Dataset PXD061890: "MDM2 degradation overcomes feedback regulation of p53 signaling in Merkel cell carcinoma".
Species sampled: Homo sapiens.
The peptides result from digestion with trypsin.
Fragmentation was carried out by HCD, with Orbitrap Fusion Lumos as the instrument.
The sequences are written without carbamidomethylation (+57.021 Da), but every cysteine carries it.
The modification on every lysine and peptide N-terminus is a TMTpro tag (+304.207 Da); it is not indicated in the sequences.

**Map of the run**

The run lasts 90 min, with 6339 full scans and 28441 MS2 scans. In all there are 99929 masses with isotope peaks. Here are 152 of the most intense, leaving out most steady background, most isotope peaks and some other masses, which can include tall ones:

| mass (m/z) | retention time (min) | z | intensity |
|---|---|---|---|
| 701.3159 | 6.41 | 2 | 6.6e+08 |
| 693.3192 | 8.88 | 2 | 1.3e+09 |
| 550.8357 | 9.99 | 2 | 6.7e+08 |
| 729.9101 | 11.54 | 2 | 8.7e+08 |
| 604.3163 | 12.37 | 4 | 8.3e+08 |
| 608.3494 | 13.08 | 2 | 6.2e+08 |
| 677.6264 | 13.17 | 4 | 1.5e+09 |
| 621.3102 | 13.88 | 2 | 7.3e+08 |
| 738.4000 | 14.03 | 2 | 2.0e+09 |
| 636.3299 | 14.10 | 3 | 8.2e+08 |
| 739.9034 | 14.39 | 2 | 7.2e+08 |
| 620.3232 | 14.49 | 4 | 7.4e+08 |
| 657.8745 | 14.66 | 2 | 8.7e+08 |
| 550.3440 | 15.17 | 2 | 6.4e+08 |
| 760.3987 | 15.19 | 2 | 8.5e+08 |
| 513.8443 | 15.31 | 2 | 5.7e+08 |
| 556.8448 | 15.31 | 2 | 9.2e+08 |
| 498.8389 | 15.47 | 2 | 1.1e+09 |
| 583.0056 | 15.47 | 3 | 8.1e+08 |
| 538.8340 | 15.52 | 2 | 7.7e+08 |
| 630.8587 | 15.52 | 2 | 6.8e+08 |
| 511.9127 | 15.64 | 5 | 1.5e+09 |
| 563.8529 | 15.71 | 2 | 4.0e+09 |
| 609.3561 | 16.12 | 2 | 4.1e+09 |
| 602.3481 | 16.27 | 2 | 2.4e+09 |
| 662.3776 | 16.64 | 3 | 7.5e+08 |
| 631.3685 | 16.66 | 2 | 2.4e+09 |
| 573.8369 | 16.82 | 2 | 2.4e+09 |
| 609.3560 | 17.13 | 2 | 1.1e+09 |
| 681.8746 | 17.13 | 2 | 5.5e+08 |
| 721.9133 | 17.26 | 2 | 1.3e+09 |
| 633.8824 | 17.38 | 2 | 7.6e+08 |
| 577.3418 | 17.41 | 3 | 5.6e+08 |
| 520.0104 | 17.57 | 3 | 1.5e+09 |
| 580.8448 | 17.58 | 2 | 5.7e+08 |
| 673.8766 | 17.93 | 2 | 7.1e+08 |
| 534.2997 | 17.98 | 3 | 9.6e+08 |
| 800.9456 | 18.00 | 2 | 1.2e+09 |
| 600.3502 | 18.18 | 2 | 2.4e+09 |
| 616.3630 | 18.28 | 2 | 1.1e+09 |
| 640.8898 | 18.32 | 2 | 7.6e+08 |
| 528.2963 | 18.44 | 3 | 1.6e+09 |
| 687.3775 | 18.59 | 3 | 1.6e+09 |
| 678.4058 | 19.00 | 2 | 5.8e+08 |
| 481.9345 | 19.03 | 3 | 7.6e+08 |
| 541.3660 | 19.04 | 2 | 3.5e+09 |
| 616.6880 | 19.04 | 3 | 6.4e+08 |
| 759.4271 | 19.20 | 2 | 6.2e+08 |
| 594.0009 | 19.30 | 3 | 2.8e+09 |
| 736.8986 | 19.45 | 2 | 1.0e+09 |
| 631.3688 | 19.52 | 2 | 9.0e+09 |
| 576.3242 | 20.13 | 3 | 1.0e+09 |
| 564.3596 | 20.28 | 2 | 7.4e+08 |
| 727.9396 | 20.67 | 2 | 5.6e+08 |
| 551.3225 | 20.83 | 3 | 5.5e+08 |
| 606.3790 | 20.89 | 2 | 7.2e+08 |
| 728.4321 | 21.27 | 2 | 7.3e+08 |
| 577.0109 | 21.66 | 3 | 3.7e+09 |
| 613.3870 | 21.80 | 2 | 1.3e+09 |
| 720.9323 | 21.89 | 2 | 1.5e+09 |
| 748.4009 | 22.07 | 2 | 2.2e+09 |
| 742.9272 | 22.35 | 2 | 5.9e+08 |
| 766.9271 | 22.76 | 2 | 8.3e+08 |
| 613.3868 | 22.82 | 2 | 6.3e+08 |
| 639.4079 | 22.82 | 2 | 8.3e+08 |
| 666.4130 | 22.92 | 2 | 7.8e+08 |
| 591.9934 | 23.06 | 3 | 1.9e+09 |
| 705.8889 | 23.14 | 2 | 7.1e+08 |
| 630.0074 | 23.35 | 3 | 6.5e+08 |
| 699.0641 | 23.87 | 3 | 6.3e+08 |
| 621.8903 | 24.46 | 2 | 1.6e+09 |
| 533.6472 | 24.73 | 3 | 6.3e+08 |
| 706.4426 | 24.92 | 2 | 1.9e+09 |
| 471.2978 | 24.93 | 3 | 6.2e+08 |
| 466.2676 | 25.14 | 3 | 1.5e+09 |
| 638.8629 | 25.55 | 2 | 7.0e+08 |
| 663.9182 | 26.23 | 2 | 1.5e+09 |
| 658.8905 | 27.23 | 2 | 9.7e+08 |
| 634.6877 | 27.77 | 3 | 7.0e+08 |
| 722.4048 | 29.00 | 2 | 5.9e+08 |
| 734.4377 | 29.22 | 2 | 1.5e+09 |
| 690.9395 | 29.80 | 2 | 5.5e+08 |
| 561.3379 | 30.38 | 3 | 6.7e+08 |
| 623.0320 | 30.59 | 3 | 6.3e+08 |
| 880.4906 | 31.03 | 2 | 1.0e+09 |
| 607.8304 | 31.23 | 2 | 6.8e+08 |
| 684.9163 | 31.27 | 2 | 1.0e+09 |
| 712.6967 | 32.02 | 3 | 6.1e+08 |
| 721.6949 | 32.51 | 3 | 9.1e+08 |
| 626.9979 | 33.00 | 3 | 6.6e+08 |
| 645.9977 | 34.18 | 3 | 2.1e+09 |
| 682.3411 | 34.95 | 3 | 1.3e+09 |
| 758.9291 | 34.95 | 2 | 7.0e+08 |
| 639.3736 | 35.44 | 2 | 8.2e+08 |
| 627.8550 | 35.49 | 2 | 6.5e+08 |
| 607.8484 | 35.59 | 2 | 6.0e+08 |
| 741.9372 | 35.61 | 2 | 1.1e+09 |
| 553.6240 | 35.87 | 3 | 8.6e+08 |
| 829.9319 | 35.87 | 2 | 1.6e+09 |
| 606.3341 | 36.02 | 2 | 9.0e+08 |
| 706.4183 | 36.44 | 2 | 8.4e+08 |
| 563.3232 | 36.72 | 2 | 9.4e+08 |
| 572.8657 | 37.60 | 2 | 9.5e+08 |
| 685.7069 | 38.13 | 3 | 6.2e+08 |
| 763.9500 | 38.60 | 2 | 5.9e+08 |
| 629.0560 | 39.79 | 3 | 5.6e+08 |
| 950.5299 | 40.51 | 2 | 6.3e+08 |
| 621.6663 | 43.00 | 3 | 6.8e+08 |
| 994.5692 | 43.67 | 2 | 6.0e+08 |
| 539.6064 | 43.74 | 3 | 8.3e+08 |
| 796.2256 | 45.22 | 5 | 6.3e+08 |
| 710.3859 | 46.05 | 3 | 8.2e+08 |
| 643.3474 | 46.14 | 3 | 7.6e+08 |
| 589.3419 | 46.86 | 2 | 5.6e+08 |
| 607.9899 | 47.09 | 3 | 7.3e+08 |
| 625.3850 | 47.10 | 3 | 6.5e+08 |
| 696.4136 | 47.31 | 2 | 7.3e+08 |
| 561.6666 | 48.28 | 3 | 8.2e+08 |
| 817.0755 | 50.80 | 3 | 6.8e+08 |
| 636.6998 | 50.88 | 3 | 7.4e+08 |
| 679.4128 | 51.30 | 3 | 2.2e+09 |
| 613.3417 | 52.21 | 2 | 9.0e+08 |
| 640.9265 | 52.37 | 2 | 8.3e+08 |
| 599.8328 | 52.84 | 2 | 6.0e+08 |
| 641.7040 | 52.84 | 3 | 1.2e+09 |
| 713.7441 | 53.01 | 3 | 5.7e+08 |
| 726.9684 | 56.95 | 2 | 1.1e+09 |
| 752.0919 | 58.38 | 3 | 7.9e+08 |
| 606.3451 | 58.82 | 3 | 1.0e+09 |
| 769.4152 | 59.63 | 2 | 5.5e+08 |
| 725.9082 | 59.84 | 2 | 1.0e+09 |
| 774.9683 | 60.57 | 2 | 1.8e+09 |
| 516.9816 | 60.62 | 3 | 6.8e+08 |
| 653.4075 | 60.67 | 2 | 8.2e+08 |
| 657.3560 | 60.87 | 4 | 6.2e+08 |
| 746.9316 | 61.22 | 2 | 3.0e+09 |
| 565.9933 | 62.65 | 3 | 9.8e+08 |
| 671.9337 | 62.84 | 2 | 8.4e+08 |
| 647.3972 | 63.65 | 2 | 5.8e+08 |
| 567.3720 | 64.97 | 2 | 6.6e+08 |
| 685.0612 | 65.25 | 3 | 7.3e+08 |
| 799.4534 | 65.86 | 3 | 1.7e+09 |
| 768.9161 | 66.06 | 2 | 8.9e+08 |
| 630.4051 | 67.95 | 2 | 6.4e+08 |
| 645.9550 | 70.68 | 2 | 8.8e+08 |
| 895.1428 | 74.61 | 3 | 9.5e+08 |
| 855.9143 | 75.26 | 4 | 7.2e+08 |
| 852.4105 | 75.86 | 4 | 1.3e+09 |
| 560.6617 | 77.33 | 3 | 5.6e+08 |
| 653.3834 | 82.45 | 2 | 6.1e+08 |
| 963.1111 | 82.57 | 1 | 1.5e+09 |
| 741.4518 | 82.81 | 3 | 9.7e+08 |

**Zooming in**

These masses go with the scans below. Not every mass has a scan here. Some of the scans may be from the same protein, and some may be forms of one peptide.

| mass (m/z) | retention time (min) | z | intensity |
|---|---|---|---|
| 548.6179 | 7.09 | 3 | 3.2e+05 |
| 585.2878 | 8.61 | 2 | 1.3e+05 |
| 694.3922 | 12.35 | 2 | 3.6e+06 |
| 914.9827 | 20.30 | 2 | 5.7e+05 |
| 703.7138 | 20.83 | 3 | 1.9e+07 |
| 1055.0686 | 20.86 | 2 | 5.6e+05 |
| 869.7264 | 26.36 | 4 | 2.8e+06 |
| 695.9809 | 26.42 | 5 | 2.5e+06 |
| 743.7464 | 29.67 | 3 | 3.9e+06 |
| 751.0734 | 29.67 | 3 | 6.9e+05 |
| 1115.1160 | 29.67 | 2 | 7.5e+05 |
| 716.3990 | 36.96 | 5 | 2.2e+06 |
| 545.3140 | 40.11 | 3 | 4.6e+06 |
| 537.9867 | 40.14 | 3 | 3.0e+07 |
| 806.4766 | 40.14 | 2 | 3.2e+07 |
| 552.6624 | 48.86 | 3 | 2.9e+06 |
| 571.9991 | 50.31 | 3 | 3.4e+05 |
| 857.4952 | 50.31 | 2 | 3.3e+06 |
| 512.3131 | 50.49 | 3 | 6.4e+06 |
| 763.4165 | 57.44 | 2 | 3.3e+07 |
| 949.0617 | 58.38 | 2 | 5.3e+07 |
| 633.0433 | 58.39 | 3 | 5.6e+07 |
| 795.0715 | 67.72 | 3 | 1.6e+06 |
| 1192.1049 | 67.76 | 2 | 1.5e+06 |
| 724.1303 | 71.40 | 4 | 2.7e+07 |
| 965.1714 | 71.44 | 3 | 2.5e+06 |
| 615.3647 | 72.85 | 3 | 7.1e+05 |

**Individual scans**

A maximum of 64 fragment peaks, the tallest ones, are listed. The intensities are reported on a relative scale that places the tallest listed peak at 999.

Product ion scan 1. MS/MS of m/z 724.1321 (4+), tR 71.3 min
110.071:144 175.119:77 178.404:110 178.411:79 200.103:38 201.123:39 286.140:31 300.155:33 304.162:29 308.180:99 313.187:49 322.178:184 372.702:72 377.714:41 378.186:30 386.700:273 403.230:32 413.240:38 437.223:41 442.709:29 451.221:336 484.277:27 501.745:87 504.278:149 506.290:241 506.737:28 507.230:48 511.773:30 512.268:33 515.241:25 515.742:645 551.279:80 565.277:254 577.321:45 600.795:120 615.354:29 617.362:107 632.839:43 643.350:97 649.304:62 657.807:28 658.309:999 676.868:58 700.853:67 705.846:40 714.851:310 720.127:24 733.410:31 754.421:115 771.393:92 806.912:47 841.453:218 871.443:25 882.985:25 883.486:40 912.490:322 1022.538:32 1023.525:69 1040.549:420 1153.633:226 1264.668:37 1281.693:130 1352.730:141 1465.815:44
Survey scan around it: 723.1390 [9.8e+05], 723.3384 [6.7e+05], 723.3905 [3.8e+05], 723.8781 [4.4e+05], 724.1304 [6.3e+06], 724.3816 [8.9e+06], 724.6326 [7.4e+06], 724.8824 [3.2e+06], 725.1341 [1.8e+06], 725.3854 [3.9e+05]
Putative IDs:
#1 SNHEEEVADLLAQIQASHITVER, 99%
From: Neurofilament medium polypeptide (NEFM, P07197)
Assigned peaks:
- b9²⁺, 658.31
- b6²⁺, 515.74
- y9, 1040.55
- b5²⁺, 451.22
- y8, 912.49
- b10²⁺, 714.85
- b4²⁺, 386.70
- b7²⁺, 565.28
- b2, 506.29
- y10, 1153.63
- y7, 841.45
- b3²⁺, 322.18
- y4, 504.28
- imm. H, 110.07
- y12, 1352.73
- y11, 1281.69
- b8²⁺, 600.80
- y6, 754.42
- y5, 617.36
- b3, 643.35
- b11²⁺, 771.39
- y1, 175.12
- y9-NH3, 1023.53
- b9-H2O²⁺, 649.30
- y12²⁺, 676.87
- LAQ internal, 313.19
- b6-NH3²⁺, 507.23
- b12²⁺, 806.91
- y10²⁺, 577.32
- y13, 1465.82
- y11-NH3²⁺, 632.84
- y6²⁺, 377.71
- y16²⁺ 13C, 883.49
- b10-H2O²⁺, 705.85
- TV internal, 201.12
- AQ internal, 200.10
- ADLL internal, 413.24
- y11-NH3, 1264.67
- y9-NH3²⁺, 512.27
- EVA internal, 300.16
- y9-H2O, 1022.54
- y3, 403.23
- y13²⁺, 733.41
- VAD internal, 286.14
- y9-H2O²⁺, 511.77
- b4-NH3²⁺, 378.19
- b5-NH3²⁺, 442.71
- a3, 615.35
- y2, 304.16
- b6-H2O²⁺, 506.74
- y16²⁺, 882.99

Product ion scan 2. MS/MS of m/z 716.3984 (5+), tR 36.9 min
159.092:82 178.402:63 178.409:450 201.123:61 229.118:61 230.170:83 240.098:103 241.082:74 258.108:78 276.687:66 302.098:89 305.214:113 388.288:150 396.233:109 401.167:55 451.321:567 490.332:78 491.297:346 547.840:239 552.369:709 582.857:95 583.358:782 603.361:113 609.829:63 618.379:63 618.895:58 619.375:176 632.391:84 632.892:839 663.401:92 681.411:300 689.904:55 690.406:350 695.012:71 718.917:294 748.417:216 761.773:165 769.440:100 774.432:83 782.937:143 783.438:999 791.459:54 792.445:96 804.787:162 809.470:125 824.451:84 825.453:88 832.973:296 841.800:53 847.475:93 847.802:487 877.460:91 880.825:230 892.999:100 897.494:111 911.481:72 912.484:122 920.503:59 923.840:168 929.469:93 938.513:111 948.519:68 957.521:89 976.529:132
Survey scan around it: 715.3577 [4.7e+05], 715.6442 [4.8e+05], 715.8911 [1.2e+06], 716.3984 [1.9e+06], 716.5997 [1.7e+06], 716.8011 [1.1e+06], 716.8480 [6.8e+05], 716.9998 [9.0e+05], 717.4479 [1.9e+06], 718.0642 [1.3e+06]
Putative IDs:
#1 KEDIAVN(deam)GEVEGKEEVEQETK, 99%
From: Neurofilament medium polypeptide (NEFM, P07197)
Assigned peaks:
- b9²⁺, 783.44
- b6²⁺, 632.89
- b5²⁺, 583.36
- y2, 552.37
- y1, 451.32
- b15³⁺, 847.80
- b7²⁺, 690.41
- b3²⁺, 491.30
- y3, 681.41
- b10²⁺, 832.97
- b8²⁺, 718.92
- b4²⁺, 547.84
- b16³⁺, 880.83
- EGKE internal, 748.42
- EGK internal, 619.38
- b17³⁺, 923.84
- b13³⁺, 761.77
- b14³⁺, 804.79
- y4, 809.47
- whole tag, 305.21
- b11²⁺, 897.49
- y5, 938.51
- y4-H2O²⁺, 396.23
- EQ-H2O internal, 240.10
- y10²⁺, 893.00
- y4-NH3, 792.45
- y3-H2O, 663.40
- y11²⁺, 957.52
- N(deam)GE internal, 302.10
- b9-H2O²⁺, 774.43
- EQ internal, 258.11
- GK internal, 490.33
- y11-H2O²⁺, 948.52
- y2²⁺, 276.69
- DI-CO internal, 201.12
- DI internal, 229.12
- y5-H2O, 920.50
- VN(deam)GE internal, 401.17
- y4-H2O, 791.46

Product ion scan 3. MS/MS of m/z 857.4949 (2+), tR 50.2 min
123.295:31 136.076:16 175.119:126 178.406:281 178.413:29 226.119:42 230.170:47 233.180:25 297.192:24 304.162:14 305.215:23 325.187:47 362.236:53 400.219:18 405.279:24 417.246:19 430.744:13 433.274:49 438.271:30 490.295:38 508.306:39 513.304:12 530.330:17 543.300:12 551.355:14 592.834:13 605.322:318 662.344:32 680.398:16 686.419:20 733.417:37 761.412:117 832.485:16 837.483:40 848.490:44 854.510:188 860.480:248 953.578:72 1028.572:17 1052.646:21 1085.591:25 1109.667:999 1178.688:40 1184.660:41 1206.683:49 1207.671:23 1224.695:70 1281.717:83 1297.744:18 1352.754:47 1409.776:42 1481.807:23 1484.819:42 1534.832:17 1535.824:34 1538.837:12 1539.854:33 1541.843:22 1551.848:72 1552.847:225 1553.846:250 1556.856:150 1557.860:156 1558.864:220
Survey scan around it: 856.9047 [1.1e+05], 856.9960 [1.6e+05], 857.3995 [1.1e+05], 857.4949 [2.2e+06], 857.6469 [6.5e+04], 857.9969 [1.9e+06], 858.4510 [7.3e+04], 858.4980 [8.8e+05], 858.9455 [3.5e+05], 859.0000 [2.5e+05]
Putative IDs:
#1 GAGN(deam)GVVPAGVILER, 99%
From: Mediator of DNA damage checkpoint protein 1 (MDC1, Q14676)
Assigned peaks:
- y11, 1109.67
- b4, 605.32
- b7, 860.48
- y8, 854.51
- y1, 175.12
- b6, 761.41
- y13, 1281.72
- y9, 953.58
- y12, 1224.70
- b1, 362.24
- b2, 433.27
- y12-H2O, 1206.68
- y14, 1352.75
- VPAG internal, 325.19
- precursor-H2O²⁺, 848.49
- PAG internal, 226.12
- b11, 1184.66
- y8-NH3, 837.48
- b3, 490.30
- a6, 733.42
- b5, 662.34
- PAGVI internal, 438.27
- b10, 1085.59
- a2, 405.28
- y12-NH3, 1207.67
- whole tag, 305.22
- y10, 1052.65
- y6, 686.42
- y3, 417.25
- y3-NH3, 400.22
- b12, 1297.74
- b9, 1028.57
- y4, 530.33
- a7, 832.49
- y2, 304.16
- PAGVIL internal, 551.36
- y4-NH3, 513.30

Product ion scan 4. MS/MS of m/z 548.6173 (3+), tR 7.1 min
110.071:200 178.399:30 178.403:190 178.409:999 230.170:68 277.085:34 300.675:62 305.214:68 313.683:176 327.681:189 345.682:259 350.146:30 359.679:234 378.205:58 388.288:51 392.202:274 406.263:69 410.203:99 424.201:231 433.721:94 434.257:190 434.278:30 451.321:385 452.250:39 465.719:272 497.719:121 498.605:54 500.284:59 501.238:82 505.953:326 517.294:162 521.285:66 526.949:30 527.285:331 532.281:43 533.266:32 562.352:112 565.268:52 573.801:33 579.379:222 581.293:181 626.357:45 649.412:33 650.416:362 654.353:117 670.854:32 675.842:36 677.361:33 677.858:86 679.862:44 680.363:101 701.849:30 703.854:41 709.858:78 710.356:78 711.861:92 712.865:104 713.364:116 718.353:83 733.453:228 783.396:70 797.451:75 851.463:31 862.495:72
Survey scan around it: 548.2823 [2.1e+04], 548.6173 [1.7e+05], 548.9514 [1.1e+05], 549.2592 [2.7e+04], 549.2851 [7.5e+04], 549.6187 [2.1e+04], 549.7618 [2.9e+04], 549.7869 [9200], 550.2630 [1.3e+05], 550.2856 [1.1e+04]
Putative IDs:
#1 EM(ox)HEM(ox)AQK, 99%
From: Centromere protein F (CENPF, P49454)
Assigned peaks:
- y1, 451.32
- y3, 650.42
- precursor-CH4SO³⁺, 527.29
- b3²⁺, 359.68
- b4²⁺, 424.20
- y4-CH4SO, 733.45
- y2, 579.38
- imm. H, 110.07
- b1, 434.26
- b2, 581.29
- b2-CH4SO, 517.29
- b5²⁺, 497.72
- b3-CH4SO, 654.35
- y2-NH3, 562.35
- b3, 718.35
- y4, 797.45
- y5-CH4SO, 862.50
- b4-CH4SO, 783.40
- a1, 406.26
- whole tag, 305.21
- y6-CH4SO²⁺, 500.28
- y6²⁺, 532.28

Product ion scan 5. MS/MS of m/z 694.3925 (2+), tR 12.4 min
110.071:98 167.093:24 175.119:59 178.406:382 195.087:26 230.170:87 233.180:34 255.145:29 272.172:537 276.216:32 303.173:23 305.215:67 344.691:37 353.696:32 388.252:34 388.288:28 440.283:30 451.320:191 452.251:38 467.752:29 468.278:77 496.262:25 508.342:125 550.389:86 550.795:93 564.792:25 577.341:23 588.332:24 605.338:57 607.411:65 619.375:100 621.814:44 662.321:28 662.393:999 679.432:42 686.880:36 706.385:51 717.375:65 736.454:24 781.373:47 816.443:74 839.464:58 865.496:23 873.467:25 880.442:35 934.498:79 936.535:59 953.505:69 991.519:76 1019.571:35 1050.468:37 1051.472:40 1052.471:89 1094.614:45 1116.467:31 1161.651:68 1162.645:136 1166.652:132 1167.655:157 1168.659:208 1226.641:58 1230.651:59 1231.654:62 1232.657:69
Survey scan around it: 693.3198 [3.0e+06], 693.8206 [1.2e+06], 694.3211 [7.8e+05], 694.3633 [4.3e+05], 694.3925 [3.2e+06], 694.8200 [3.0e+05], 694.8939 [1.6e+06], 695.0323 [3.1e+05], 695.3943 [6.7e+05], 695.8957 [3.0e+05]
Putative IDs:
#1 M(ox)AEEVGK, 90%
From: Centromere protein F (CENPF, P49454)
Assigned peaks:
- precursor-CH4SO²⁺, 662.39
- y1, 451.32
- y2, 508.34
- b5-CH4SO, 816.44
- whole tag, 305.22
- y3, 607.41
- b4-CH4SO, 717.38
- y6, 936.54
- b4, 781.37
- b1, 452.25
- b5, 880.44
- b6-CH4SO, 873.47
- b3-CH4SO, 588.33
- y4, 736.45
- y5, 865.50

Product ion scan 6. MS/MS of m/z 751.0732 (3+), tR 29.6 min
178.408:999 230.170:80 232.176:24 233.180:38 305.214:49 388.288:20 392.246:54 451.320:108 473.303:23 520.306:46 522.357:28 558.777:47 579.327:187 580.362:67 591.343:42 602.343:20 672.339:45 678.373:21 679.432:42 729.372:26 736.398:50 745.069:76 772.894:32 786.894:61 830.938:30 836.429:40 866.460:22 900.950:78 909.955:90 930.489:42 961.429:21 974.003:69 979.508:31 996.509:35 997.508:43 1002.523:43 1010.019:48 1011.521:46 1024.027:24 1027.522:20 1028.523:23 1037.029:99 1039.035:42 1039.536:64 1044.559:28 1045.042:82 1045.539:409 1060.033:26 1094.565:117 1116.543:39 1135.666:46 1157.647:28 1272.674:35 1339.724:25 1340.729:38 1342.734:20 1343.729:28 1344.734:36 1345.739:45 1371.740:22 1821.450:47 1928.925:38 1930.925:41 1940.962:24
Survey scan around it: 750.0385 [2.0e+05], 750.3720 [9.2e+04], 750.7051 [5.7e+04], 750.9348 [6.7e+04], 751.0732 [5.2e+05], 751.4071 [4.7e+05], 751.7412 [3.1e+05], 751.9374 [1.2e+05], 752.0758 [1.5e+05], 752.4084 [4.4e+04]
Putative IDs: none found

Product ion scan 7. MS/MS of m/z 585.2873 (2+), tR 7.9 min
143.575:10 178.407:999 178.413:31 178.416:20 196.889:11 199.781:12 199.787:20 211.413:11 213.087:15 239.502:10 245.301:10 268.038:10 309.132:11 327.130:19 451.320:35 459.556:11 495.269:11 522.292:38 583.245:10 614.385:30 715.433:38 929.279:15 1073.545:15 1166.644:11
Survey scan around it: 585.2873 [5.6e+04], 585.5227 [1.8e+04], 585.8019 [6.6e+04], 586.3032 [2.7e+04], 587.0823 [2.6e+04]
Putative IDs: unknown

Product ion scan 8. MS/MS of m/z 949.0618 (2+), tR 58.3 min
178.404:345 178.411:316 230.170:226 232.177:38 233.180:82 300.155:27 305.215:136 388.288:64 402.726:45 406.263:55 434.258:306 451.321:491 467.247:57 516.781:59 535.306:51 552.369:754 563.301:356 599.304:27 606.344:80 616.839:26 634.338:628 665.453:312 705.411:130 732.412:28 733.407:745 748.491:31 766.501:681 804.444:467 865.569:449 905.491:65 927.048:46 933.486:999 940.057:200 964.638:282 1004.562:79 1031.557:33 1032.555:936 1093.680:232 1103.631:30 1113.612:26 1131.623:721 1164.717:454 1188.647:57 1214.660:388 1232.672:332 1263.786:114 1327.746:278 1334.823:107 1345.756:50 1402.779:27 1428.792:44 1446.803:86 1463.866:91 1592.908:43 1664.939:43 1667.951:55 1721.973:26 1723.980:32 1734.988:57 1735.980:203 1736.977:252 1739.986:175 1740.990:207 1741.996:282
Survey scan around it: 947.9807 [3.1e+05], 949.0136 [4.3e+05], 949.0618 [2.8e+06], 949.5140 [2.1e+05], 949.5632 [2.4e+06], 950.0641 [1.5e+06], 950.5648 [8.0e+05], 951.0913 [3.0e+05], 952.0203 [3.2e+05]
Putative IDs:
#1 EEAVAEVVTITK, 99%
From: Neurofilament medium polypeptide (NEFM, P07197)
Assigned peaks:
- b6, 933.49
- b7, 1032.56
- y2, 552.37
- b4, 733.41
- b8, 1131.62
- y4, 766.50
- b3, 634.34
- y1, 451.32
- b5, 804.44
- y8, 1164.72
- y5, 865.57
- b9-H2O, 1214.66
- b2, 563.30
- b9, 1232.67
- y3, 665.45
- b1, 434.26
- y6, 964.64
- b10-H2O, 1327.75
- y7, 1093.68
- precursor-H2O²⁺, 940.06
- whole tag, 305.22
- a4, 705.41
- y9, 1263.79
- y10, 1334.82
- y11, 1463.87
- b11, 1446.80
- a3, 606.34
- a7, 1004.56
- a6, 905.49
- a1, 406.26
- a2, 535.31
- b10, 1345.76
- b11-H2O, 1428.79
- y4-H2O, 748.49
- a8, 1103.63
- EAV internal, 300.16
- b8-H2O, 1113.61

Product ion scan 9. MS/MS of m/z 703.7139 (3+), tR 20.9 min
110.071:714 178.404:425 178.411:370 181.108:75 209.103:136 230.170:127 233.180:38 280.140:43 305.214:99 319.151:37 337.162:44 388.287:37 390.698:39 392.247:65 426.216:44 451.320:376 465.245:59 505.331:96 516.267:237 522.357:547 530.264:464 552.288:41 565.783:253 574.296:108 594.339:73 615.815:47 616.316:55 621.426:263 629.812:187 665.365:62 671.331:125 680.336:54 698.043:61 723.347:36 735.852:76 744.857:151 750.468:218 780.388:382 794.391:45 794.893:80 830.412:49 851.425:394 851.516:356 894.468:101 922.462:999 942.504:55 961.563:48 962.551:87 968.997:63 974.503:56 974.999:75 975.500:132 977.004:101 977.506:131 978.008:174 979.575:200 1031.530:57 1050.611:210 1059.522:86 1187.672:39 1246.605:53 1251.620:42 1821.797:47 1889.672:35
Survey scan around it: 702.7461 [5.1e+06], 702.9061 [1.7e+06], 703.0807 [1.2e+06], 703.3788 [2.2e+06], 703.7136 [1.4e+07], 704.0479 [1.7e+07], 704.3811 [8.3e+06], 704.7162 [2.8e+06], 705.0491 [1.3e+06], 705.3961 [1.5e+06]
Putative IDs:
#1 SLCDAAHAQTEVAK, 99%
From: Mitochondrial import receptor subunit TOM70 (TOMM70, O94826)
Assigned peaks:
- b6, 922.46
- imm. H, 110.07
- y2, 522.36
- b7²⁺, 530.26
- b5, 851.43
- b4, 780.39
- y1, 451.32
- y5, 851.52
- y3, 621.43
- b8²⁺, 565.78
- y4, 750.47
- y7, 1050.61
- y6, 979.58
- b9²⁺, 629.81
- b11²⁺, 744.86
- AH internal, 209.10
- b10-H2O²⁺, 671.33
- a6, 894.47
- whole tag, 305.21
- b2, 505.33
- y6-NH3, 962.55
- b7, 1059.52
- b12²⁺ 13C, 794.89
- b11-H2O²⁺, 735.85
- AH-CO internal, 181.11
- y8²⁺, 594.34
- b1, 392.25
- b3, 665.37
- precursor-NH3³⁺, 698.04
- a7, 1031.53
- b10²⁺, 680.34
- y6-H2O, 961.56
- b12²⁺, 794.39
- HAQ internal, 337.16
- AAH internal, 280.14
- y8, 1187.67

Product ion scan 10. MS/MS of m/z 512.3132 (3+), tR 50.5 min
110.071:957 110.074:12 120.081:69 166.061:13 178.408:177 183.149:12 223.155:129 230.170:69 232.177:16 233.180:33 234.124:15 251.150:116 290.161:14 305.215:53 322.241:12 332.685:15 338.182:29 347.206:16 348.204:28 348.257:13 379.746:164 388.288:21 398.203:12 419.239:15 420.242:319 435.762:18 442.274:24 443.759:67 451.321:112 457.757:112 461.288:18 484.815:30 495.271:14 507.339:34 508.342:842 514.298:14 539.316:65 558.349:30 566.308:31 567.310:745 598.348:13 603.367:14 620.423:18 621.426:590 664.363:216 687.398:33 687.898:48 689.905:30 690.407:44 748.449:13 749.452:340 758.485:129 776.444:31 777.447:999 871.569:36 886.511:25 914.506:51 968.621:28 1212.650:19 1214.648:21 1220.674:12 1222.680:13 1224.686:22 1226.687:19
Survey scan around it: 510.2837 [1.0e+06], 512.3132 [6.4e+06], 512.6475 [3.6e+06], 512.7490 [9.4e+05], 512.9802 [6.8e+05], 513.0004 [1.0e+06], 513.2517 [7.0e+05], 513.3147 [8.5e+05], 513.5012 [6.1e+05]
Putative IDs:
#1 DFPLHLGK, 99%
From: Mediator of DNA damage checkpoint protein 1 (MDC1, Q14676)
Assigned peaks:
- b4, 777.45
- imm. H, 110.07
- y2, 508.34
- b2, 567.31
- y3, 621.43
- a4, 749.45
- b1, 420.24
- b3, 664.36
- y4²⁺, 379.75
- y4, 758.49
- LH-CO internal, 223.16
- LH internal, 251.15
- y1, 451.32
- b5²⁺, 457.76
- imm. F, 120.08
- a2, 539.32
- whole tag, 305.22
- b5, 914.51
- y5, 871.57
- y6²⁺, 484.82
- y7²⁺, 558.35
- PLH internal, 348.20
- y6, 968.62
- a5, 886.51
- PLHL internal, 461.29
- FPLH internal, 495.27
- b6²⁺, 514.30

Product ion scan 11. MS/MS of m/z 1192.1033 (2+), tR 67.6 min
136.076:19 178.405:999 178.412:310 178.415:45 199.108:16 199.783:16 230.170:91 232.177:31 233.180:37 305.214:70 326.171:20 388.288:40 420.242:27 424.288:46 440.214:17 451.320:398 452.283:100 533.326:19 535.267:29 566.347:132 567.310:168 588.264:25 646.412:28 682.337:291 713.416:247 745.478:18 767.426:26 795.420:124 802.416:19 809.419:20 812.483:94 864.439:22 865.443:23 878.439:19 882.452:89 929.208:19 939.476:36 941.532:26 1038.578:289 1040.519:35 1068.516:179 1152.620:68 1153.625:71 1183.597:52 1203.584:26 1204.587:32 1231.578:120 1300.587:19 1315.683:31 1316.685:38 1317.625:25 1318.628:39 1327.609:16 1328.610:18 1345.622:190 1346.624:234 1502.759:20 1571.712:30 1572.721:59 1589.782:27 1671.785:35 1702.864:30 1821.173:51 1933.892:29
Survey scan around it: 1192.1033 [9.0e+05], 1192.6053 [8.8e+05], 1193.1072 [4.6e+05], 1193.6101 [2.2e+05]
Putative IDs:
#1 FDDLSGEYNPEVFDK, 99%
From: Ribosomal RNA processing protein 36 homolog (RRP36, Q96EU6)
Assigned peaks:
- y1, 451.32
- b3, 682.34
- y6, 1038.58
- y3, 713.42
- b9 13C, 1346.62
- b9, 1345.62
- b7, 1068.52
- b2, 567.31
- y2, 566.35
- b4, 795.42
- b8, 1231.58
- b1, 452.28
- y4, 812.48
- b5, 882.45
- y7 13C, 1153.63
- whole tag, 305.21
- y7, 1152.62
- precursor-NH3²⁺, 1183.60
- a1, 424.29
- a9 13C, 1318.63
- y8 13C, 1316.69
- b6, 939.48
- a7, 1040.52
- a8 13C, 1204.59
- y8, 1315.68
- b11, 1571.71
- a8, 1203.58
- y5, 941.53
- a4, 767.43
- PEVFD internal, 588.26
- a9, 1317.63
- b5-H2O 13C, 865.44
- b5-H2O, 864.44
- PEV internal, 326.17
- imm. Y, 136.08
- b9-H2O 13C, 1328.61
- NPEV internal, 440.21
- b9-H2O, 1327.61

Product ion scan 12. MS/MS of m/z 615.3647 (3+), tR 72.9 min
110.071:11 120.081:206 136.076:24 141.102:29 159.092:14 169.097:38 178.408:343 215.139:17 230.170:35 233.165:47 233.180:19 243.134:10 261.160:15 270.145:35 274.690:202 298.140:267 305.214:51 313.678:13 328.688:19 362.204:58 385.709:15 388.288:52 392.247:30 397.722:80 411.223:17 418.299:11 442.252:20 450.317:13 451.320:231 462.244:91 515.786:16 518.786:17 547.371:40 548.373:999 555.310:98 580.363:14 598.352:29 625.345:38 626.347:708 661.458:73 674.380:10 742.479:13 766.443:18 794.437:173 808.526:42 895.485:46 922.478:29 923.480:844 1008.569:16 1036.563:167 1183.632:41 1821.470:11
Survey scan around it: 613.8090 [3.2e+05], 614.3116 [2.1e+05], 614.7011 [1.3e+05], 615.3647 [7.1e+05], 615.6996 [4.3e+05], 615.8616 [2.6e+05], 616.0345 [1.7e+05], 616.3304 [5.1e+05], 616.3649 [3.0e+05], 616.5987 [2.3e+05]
Putative IDs:
#1 SYAPAEIFLPK, 99%
From: Single-strand DNA endonuclease ASTE1 (ASTE1, Q2TB18)
Assigned peaks:
- y2, 548.37
- b6, 923.48
- b3, 626.35
- PAE internal, 298.14
- y1, 451.32
- imm. F, 120.08
- y2²⁺, 274.69
- b5, 794.44
- b7, 1036.56
- b2, 555.31
- y3, 661.46
- whole tag, 305.21
- IF-CO internal, 233.17
- a6, 895.49
- y4, 808.53
- b8, 1183.63
- AP internal, 169.10
- b1, 392.25
- a3, 598.35
- AP-CO internal, 141.10
- imm. Y, 136.08
- a5, 766.44
- PAEI internal, 411.22
- EI-CO internal, 215.14
- a7, 1008.57
- IF internal, 261.16
- EI internal, 243.13

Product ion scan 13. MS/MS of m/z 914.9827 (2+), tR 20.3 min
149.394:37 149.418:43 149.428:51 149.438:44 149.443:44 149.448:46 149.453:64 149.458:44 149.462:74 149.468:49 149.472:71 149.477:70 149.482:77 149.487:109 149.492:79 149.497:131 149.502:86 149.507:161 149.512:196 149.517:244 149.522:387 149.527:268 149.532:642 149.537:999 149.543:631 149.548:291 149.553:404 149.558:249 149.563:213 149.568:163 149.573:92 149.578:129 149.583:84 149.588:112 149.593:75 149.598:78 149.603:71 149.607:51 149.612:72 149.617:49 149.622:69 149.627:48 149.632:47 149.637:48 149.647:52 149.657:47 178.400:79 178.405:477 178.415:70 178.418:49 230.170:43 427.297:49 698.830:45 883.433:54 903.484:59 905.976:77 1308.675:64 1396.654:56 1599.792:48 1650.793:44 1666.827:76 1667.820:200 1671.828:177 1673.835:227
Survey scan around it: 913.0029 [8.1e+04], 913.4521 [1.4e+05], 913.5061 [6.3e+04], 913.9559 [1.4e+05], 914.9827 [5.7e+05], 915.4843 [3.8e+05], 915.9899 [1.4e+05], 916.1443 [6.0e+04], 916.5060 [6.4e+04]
Putative IDs:
#1 SEYIETASGNK plus a sodium ion in place of a proton (+21.982 Da), site not determined, 40%
From: Dynactin subunit 5 (DCTN5, Q9BTE1), if the peptide is right
Assigned peaks:
- precursor-H2O²⁺, 905.98
- y9, 1308.68

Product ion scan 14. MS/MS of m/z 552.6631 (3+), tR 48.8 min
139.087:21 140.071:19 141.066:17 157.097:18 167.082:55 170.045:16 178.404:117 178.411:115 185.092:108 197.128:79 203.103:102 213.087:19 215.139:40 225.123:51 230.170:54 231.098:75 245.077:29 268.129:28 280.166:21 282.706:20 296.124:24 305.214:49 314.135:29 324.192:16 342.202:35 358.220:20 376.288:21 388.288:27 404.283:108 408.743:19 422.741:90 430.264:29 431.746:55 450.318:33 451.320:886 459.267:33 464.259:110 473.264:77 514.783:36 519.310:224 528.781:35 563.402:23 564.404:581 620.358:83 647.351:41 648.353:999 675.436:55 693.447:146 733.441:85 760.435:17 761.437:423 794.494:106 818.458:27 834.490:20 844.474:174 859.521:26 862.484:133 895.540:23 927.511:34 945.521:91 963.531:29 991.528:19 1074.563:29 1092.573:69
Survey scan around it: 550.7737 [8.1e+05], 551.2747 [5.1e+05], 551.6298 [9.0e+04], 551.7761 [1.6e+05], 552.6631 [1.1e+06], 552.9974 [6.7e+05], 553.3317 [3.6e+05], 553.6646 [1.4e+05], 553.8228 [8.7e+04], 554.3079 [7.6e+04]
Putative IDs:
#1 VDELTTEIK, 99%
From: Centromere protein F (CENPF, P49454)
Assigned peaks:
- b3, 648.35
- y1, 451.32
- y2, 564.40
- b4, 761.44
- b2, 519.31
- b5-H2O, 844.47
- y3, 693.45
- b5, 862.48
- b1, 404.28
- TT-H2O internal, 185.09
- y4, 794.49
- TT internal, 203.10
- b6-H2O, 945.52
- a4, 733.44
- a3, 620.36
- LT-H2O internal, 197.13
- TE internal, 231.10
- b7, 1092.57
- y3-H2O, 675.44
- whole tag, 305.21
- LT internal, 215.14
- DE internal, 245.08
- b6, 963.53
- b7-H2O, 1074.56
- y5, 895.54
- a1, 376.29
- a5, 834.49
- y2²⁺, 282.71
- TE-H2O internal, 213.09

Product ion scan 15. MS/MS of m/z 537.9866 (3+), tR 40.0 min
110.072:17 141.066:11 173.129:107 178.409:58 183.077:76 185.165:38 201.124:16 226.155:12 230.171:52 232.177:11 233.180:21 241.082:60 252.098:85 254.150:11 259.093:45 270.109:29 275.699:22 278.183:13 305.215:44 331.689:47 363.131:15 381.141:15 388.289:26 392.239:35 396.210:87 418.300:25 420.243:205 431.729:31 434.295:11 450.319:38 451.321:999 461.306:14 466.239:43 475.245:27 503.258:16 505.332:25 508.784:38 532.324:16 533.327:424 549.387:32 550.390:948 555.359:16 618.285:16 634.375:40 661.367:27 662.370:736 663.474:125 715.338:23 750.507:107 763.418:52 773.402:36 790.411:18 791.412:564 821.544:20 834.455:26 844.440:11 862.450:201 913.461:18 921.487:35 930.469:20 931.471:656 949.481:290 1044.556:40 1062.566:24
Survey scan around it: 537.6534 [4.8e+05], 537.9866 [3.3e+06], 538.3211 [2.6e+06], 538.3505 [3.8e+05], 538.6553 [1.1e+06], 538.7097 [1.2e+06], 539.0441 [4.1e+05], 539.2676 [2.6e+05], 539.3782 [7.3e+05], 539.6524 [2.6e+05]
Putative IDs:
#1 DIEEASLVK, 99%
From: Neurofilament medium polypeptide (NEFM, P07197)
Assigned peaks:
- y1, 451.32
- y2, 550.39
- b3, 662.37
- b6-H2O, 931.47
- b4, 791.41
- b2, 533.33
- b6, 949.48
- b1, 420.24
- b5, 862.45
- y3, 663.47
- y4, 750.51
- SL-CO internal, 173.13
- EE-H2O internal, 241.08
- a4, 763.42
- EE internal, 259.09
- whole tag, 305.22
- b7-H2O, 1044.56
- a3, 634.38
- b4-H2O, 773.40
- a6, 921.49
- a5, 834.46
- a2, 505.33
- b7, 1062.57
- y2²⁺, 275.70
- y5, 821.54
- SL internal, 201.12
- y1-NH3, 434.30
- b5-H2O, 844.44

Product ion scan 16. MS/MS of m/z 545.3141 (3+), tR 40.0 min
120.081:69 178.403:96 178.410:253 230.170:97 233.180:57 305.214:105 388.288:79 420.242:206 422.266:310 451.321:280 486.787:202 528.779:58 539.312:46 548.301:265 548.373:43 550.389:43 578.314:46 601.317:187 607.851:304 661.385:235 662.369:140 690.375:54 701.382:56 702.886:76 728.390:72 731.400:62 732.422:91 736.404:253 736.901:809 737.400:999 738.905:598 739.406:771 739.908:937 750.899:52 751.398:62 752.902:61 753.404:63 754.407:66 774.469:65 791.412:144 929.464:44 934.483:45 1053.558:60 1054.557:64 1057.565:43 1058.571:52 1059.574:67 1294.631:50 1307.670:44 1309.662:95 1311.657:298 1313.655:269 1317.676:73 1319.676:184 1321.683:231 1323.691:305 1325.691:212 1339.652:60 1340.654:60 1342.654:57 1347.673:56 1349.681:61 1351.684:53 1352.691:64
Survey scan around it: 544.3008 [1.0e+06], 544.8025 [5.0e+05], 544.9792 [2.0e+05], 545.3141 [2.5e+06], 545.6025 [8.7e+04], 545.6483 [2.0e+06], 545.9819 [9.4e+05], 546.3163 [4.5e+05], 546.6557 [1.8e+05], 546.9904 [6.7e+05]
Putative IDs: not identified

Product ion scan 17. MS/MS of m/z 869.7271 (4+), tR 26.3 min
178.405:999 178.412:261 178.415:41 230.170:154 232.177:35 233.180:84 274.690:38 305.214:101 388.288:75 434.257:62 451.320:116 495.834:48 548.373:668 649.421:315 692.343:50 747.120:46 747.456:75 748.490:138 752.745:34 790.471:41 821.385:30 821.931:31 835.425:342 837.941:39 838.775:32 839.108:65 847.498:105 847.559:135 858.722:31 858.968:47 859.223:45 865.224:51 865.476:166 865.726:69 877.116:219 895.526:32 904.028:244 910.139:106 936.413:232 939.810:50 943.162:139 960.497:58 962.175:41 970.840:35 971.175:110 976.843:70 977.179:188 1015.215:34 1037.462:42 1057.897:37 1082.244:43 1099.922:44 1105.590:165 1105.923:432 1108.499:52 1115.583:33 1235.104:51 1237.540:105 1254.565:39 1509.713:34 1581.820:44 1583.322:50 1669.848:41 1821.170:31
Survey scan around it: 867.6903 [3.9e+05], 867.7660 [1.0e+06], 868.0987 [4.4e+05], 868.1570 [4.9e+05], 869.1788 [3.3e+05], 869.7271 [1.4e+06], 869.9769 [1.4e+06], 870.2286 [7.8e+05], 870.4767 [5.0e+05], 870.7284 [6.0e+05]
Putative IDs:
#1 EEEEDTAEKPGKEEDVVTPK, 99%
From: Mediator of DNA damage checkpoint protein 1 (MDC1, Q14676)
Assigned peaks:
- y2, 548.37
- b9²⁺, 835.43
- y3, 649.42
- y11²⁺, 904.03
- b5, 936.41
- b15³⁺, 877.12
- b18³⁺ 13C, 977.18
- precursor-NH3⁴⁺, 865.48
- b17³⁺, 943.16
- y4, 748.49
- y5, 847.56
- y1, 451.32
- b16³⁺, 910.14
- y15³⁺, 847.50
- b8, 1237.54
- whole tag, 305.21
- y12³⁺ 13C, 747.46
- b18³⁺, 976.84
- precursor-NH3⁴⁺ 13C, 865.73
- b14³⁺ 13C, 839.11
- b1, 434.26
- PGKEED internal, 960.50
- b7, 1108.50
- precursor-H2O⁴⁺, 865.22
- b3, 692.34
- y12³⁺, 747.12
- b6, 1037.46
- b9, 1669.85
- y2²⁺, 274.69
- b12³⁺, 752.75
- b14³⁺, 838.78
- b4, 821.39

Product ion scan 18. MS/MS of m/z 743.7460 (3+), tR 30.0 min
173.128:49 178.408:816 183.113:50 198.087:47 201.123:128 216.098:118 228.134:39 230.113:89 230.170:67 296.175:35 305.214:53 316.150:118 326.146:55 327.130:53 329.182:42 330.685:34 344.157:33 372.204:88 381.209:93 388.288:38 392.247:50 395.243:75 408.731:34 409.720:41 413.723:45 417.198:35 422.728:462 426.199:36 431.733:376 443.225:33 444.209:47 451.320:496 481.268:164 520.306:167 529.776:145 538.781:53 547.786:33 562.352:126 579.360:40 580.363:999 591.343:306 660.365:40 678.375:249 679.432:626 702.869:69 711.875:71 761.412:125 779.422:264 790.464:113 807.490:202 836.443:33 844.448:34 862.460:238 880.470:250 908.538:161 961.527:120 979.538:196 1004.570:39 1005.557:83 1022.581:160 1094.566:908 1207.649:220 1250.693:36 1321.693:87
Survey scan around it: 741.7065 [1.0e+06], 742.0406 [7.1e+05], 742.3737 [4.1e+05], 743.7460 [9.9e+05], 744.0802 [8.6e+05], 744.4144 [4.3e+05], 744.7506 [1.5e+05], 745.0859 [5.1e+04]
Putative IDs:
#1 SQASTTVDINTQVEK, 99%
From: Mediator of DNA damage checkpoint protein 1 (MDC1, Q14676)
Assigned peaks:
- y2, 580.36
- b8, 1094.57
- y3, 679.43
- y1, 451.32
- b3, 591.34
- b5, 779.42
- b6, 880.47
- b4, 678.38
- b6-H2O, 862.46
- b9, 1207.65
- y4, 807.49
- b7, 979.54
- b2, 520.31
- y5, 908.54
- y6, 1022.58
- TV internal, 201.12
- y2-H2O, 562.35
- b5-H2O, 761.41
- b7-H2O, 961.53
- NT internal, 216.10
- TVD internal, 316.15
- y4-NH3, 790.46
- TQ internal, 230.11
- b10, 1321.69
- y6-NH3, 1005.56
- y4-H2O²⁺, 395.24
- NTQ-H2O internal, 326.15
- whole tag, 305.21
- TV-H2O internal, 183.11
- b1, 392.25
- TV-CO internal, 173.13
- DINT internal, 444.21
- NT-H2O internal, 198.09
- INT internal, 329.18
- b4-H2O, 660.37
- y6-H2O, 1004.57
- IN internal, 228.13
- y8, 1250.69
- TTVD internal, 417.20
- NTQ internal, 344.16
- NTQV internal, 443.23

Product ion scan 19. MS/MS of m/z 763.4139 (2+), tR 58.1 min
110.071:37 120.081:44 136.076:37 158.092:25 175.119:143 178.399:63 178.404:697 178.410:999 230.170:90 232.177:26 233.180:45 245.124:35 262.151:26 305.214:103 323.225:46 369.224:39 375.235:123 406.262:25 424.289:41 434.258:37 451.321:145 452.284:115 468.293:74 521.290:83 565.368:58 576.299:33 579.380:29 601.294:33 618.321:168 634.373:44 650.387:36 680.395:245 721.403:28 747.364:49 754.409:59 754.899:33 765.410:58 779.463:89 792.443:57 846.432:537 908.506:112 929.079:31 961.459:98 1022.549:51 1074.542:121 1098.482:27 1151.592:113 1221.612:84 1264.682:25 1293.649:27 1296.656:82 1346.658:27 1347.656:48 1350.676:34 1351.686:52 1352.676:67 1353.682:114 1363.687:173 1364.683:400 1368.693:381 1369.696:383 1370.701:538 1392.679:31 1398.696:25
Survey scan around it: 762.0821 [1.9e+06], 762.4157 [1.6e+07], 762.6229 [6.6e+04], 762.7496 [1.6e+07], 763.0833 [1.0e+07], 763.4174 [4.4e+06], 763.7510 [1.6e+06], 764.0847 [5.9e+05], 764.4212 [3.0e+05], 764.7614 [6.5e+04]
Putative IDs:
#1 FLDVENELSR, 99%
From: Centromere protein F (CENPF, P49454)
Assigned peaks:
- y7, 846.43
- b3, 680.40
- y5, 618.32
- y1, 175.12
- y3, 375.24
- y9, 1074.54
- b1, 452.28
- b7, 1151.59
- b5, 908.51
- whole tag, 305.21
- y8, 961.46
- b4, 779.46
- precursor-H2O²⁺, 754.41
- b2, 565.37
- b6, 1022.55
- y6, 747.36
- imm. F, 120.08
- a1, 424.29
- y2-NH3, 245.12
- precursor-NH3²⁺, 754.90
- y5-NH3, 601.29
- y2, 262.15
- b8, 1264.68
- y1-NH3, 158.09

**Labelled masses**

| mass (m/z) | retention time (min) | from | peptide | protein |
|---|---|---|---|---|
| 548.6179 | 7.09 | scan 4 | EM(ox)HEM(ox)AQK | CENPF |
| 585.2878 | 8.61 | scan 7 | unlabelled | - |
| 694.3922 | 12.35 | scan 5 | M(ox)AEEVGK | CENPF |
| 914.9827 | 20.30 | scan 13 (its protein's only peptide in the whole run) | SEYIETASGNK + a sodium ion in place of a proton (+21.982 Da) (site open) (only a guess) | DCTN5, if the peptide is right (rests on one peptide) |
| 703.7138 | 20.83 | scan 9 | SLCDAAHAQTEVAK | TOMM70 |
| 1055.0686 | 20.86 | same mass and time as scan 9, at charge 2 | SLCDAAHAQTEVAK | TOMM70 |
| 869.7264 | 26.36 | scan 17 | EEEEDTAEKPGKEEDVVTPK | MDC1 |
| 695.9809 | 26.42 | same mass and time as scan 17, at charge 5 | EEEEDTAEKPGKEEDVVTPK | MDC1 |
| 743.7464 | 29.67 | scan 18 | SQASTTVDINTQVEK | MDC1 |
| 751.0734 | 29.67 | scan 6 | unlabelled | - |
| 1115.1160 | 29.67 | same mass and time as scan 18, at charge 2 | SQASTTVDINTQVEK | MDC1 |
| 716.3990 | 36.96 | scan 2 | KEDIAVN(deam)GEVEGKEEVEQETK | NEFM |
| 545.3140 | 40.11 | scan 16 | unlabelled | - |
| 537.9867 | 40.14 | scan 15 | DIEEASLVK | NEFM |
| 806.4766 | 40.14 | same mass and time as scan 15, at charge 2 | DIEEASLVK | NEFM |
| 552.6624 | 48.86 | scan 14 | VDELTTEIK | CENPF |
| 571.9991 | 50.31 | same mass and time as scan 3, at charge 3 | GAGN(deam)GVVPAGVILER | MDC1 |
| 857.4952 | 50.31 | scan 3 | GAGN(deam)GVVPAGVILER | MDC1 |
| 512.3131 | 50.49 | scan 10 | DFPLHLGK | MDC1 |
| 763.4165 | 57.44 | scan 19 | FLDVENELSR | CENPF |
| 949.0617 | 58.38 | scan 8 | EEAVAEVVTITK | NEFM |
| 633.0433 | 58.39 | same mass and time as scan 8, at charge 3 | EEAVAEVVTITK | NEFM |
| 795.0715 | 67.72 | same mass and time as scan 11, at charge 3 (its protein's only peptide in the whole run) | FDDLSGEYNPEVFDK | RRP36 (rests on one peptide) |
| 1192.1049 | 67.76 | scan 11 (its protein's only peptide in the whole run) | FDDLSGEYNPEVFDK | RRP36 (rests on one peptide) |
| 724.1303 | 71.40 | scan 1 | SNHEEEVADLLAQIQASHITVER | NEFM |
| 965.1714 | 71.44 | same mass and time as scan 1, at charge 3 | SNHEEEVADLLAQIQASHITVER | NEFM |
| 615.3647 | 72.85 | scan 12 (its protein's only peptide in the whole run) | SYAPAEIFLPK | ASTE1 (rests on one peptide) |

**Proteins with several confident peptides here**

- Scans 1, 2, 8 and 15: 4 peptides of Neurofilament medium polypeptide (NEFM, P07197). These scans cover residues 209-217, 236-258, 740-751 and 797-817 of its 916 residues.
- Scans 3, 10, 17 and 18: 4 peptides of Mediator of DNA damage checkpoint protein 1 (MDC1, Q14676). These scans cover residues 46-53, 277-291, 513-527 and 1841-1860 of its 2089 residues.
- Scans 4, 5, 14 and 19: 4 peptides of Centromere protein F (CENPF, P49454). These scans cover residues 1335-1341, 1897-1906, 2624-2631 and 2836-2844 of its 3114 residues.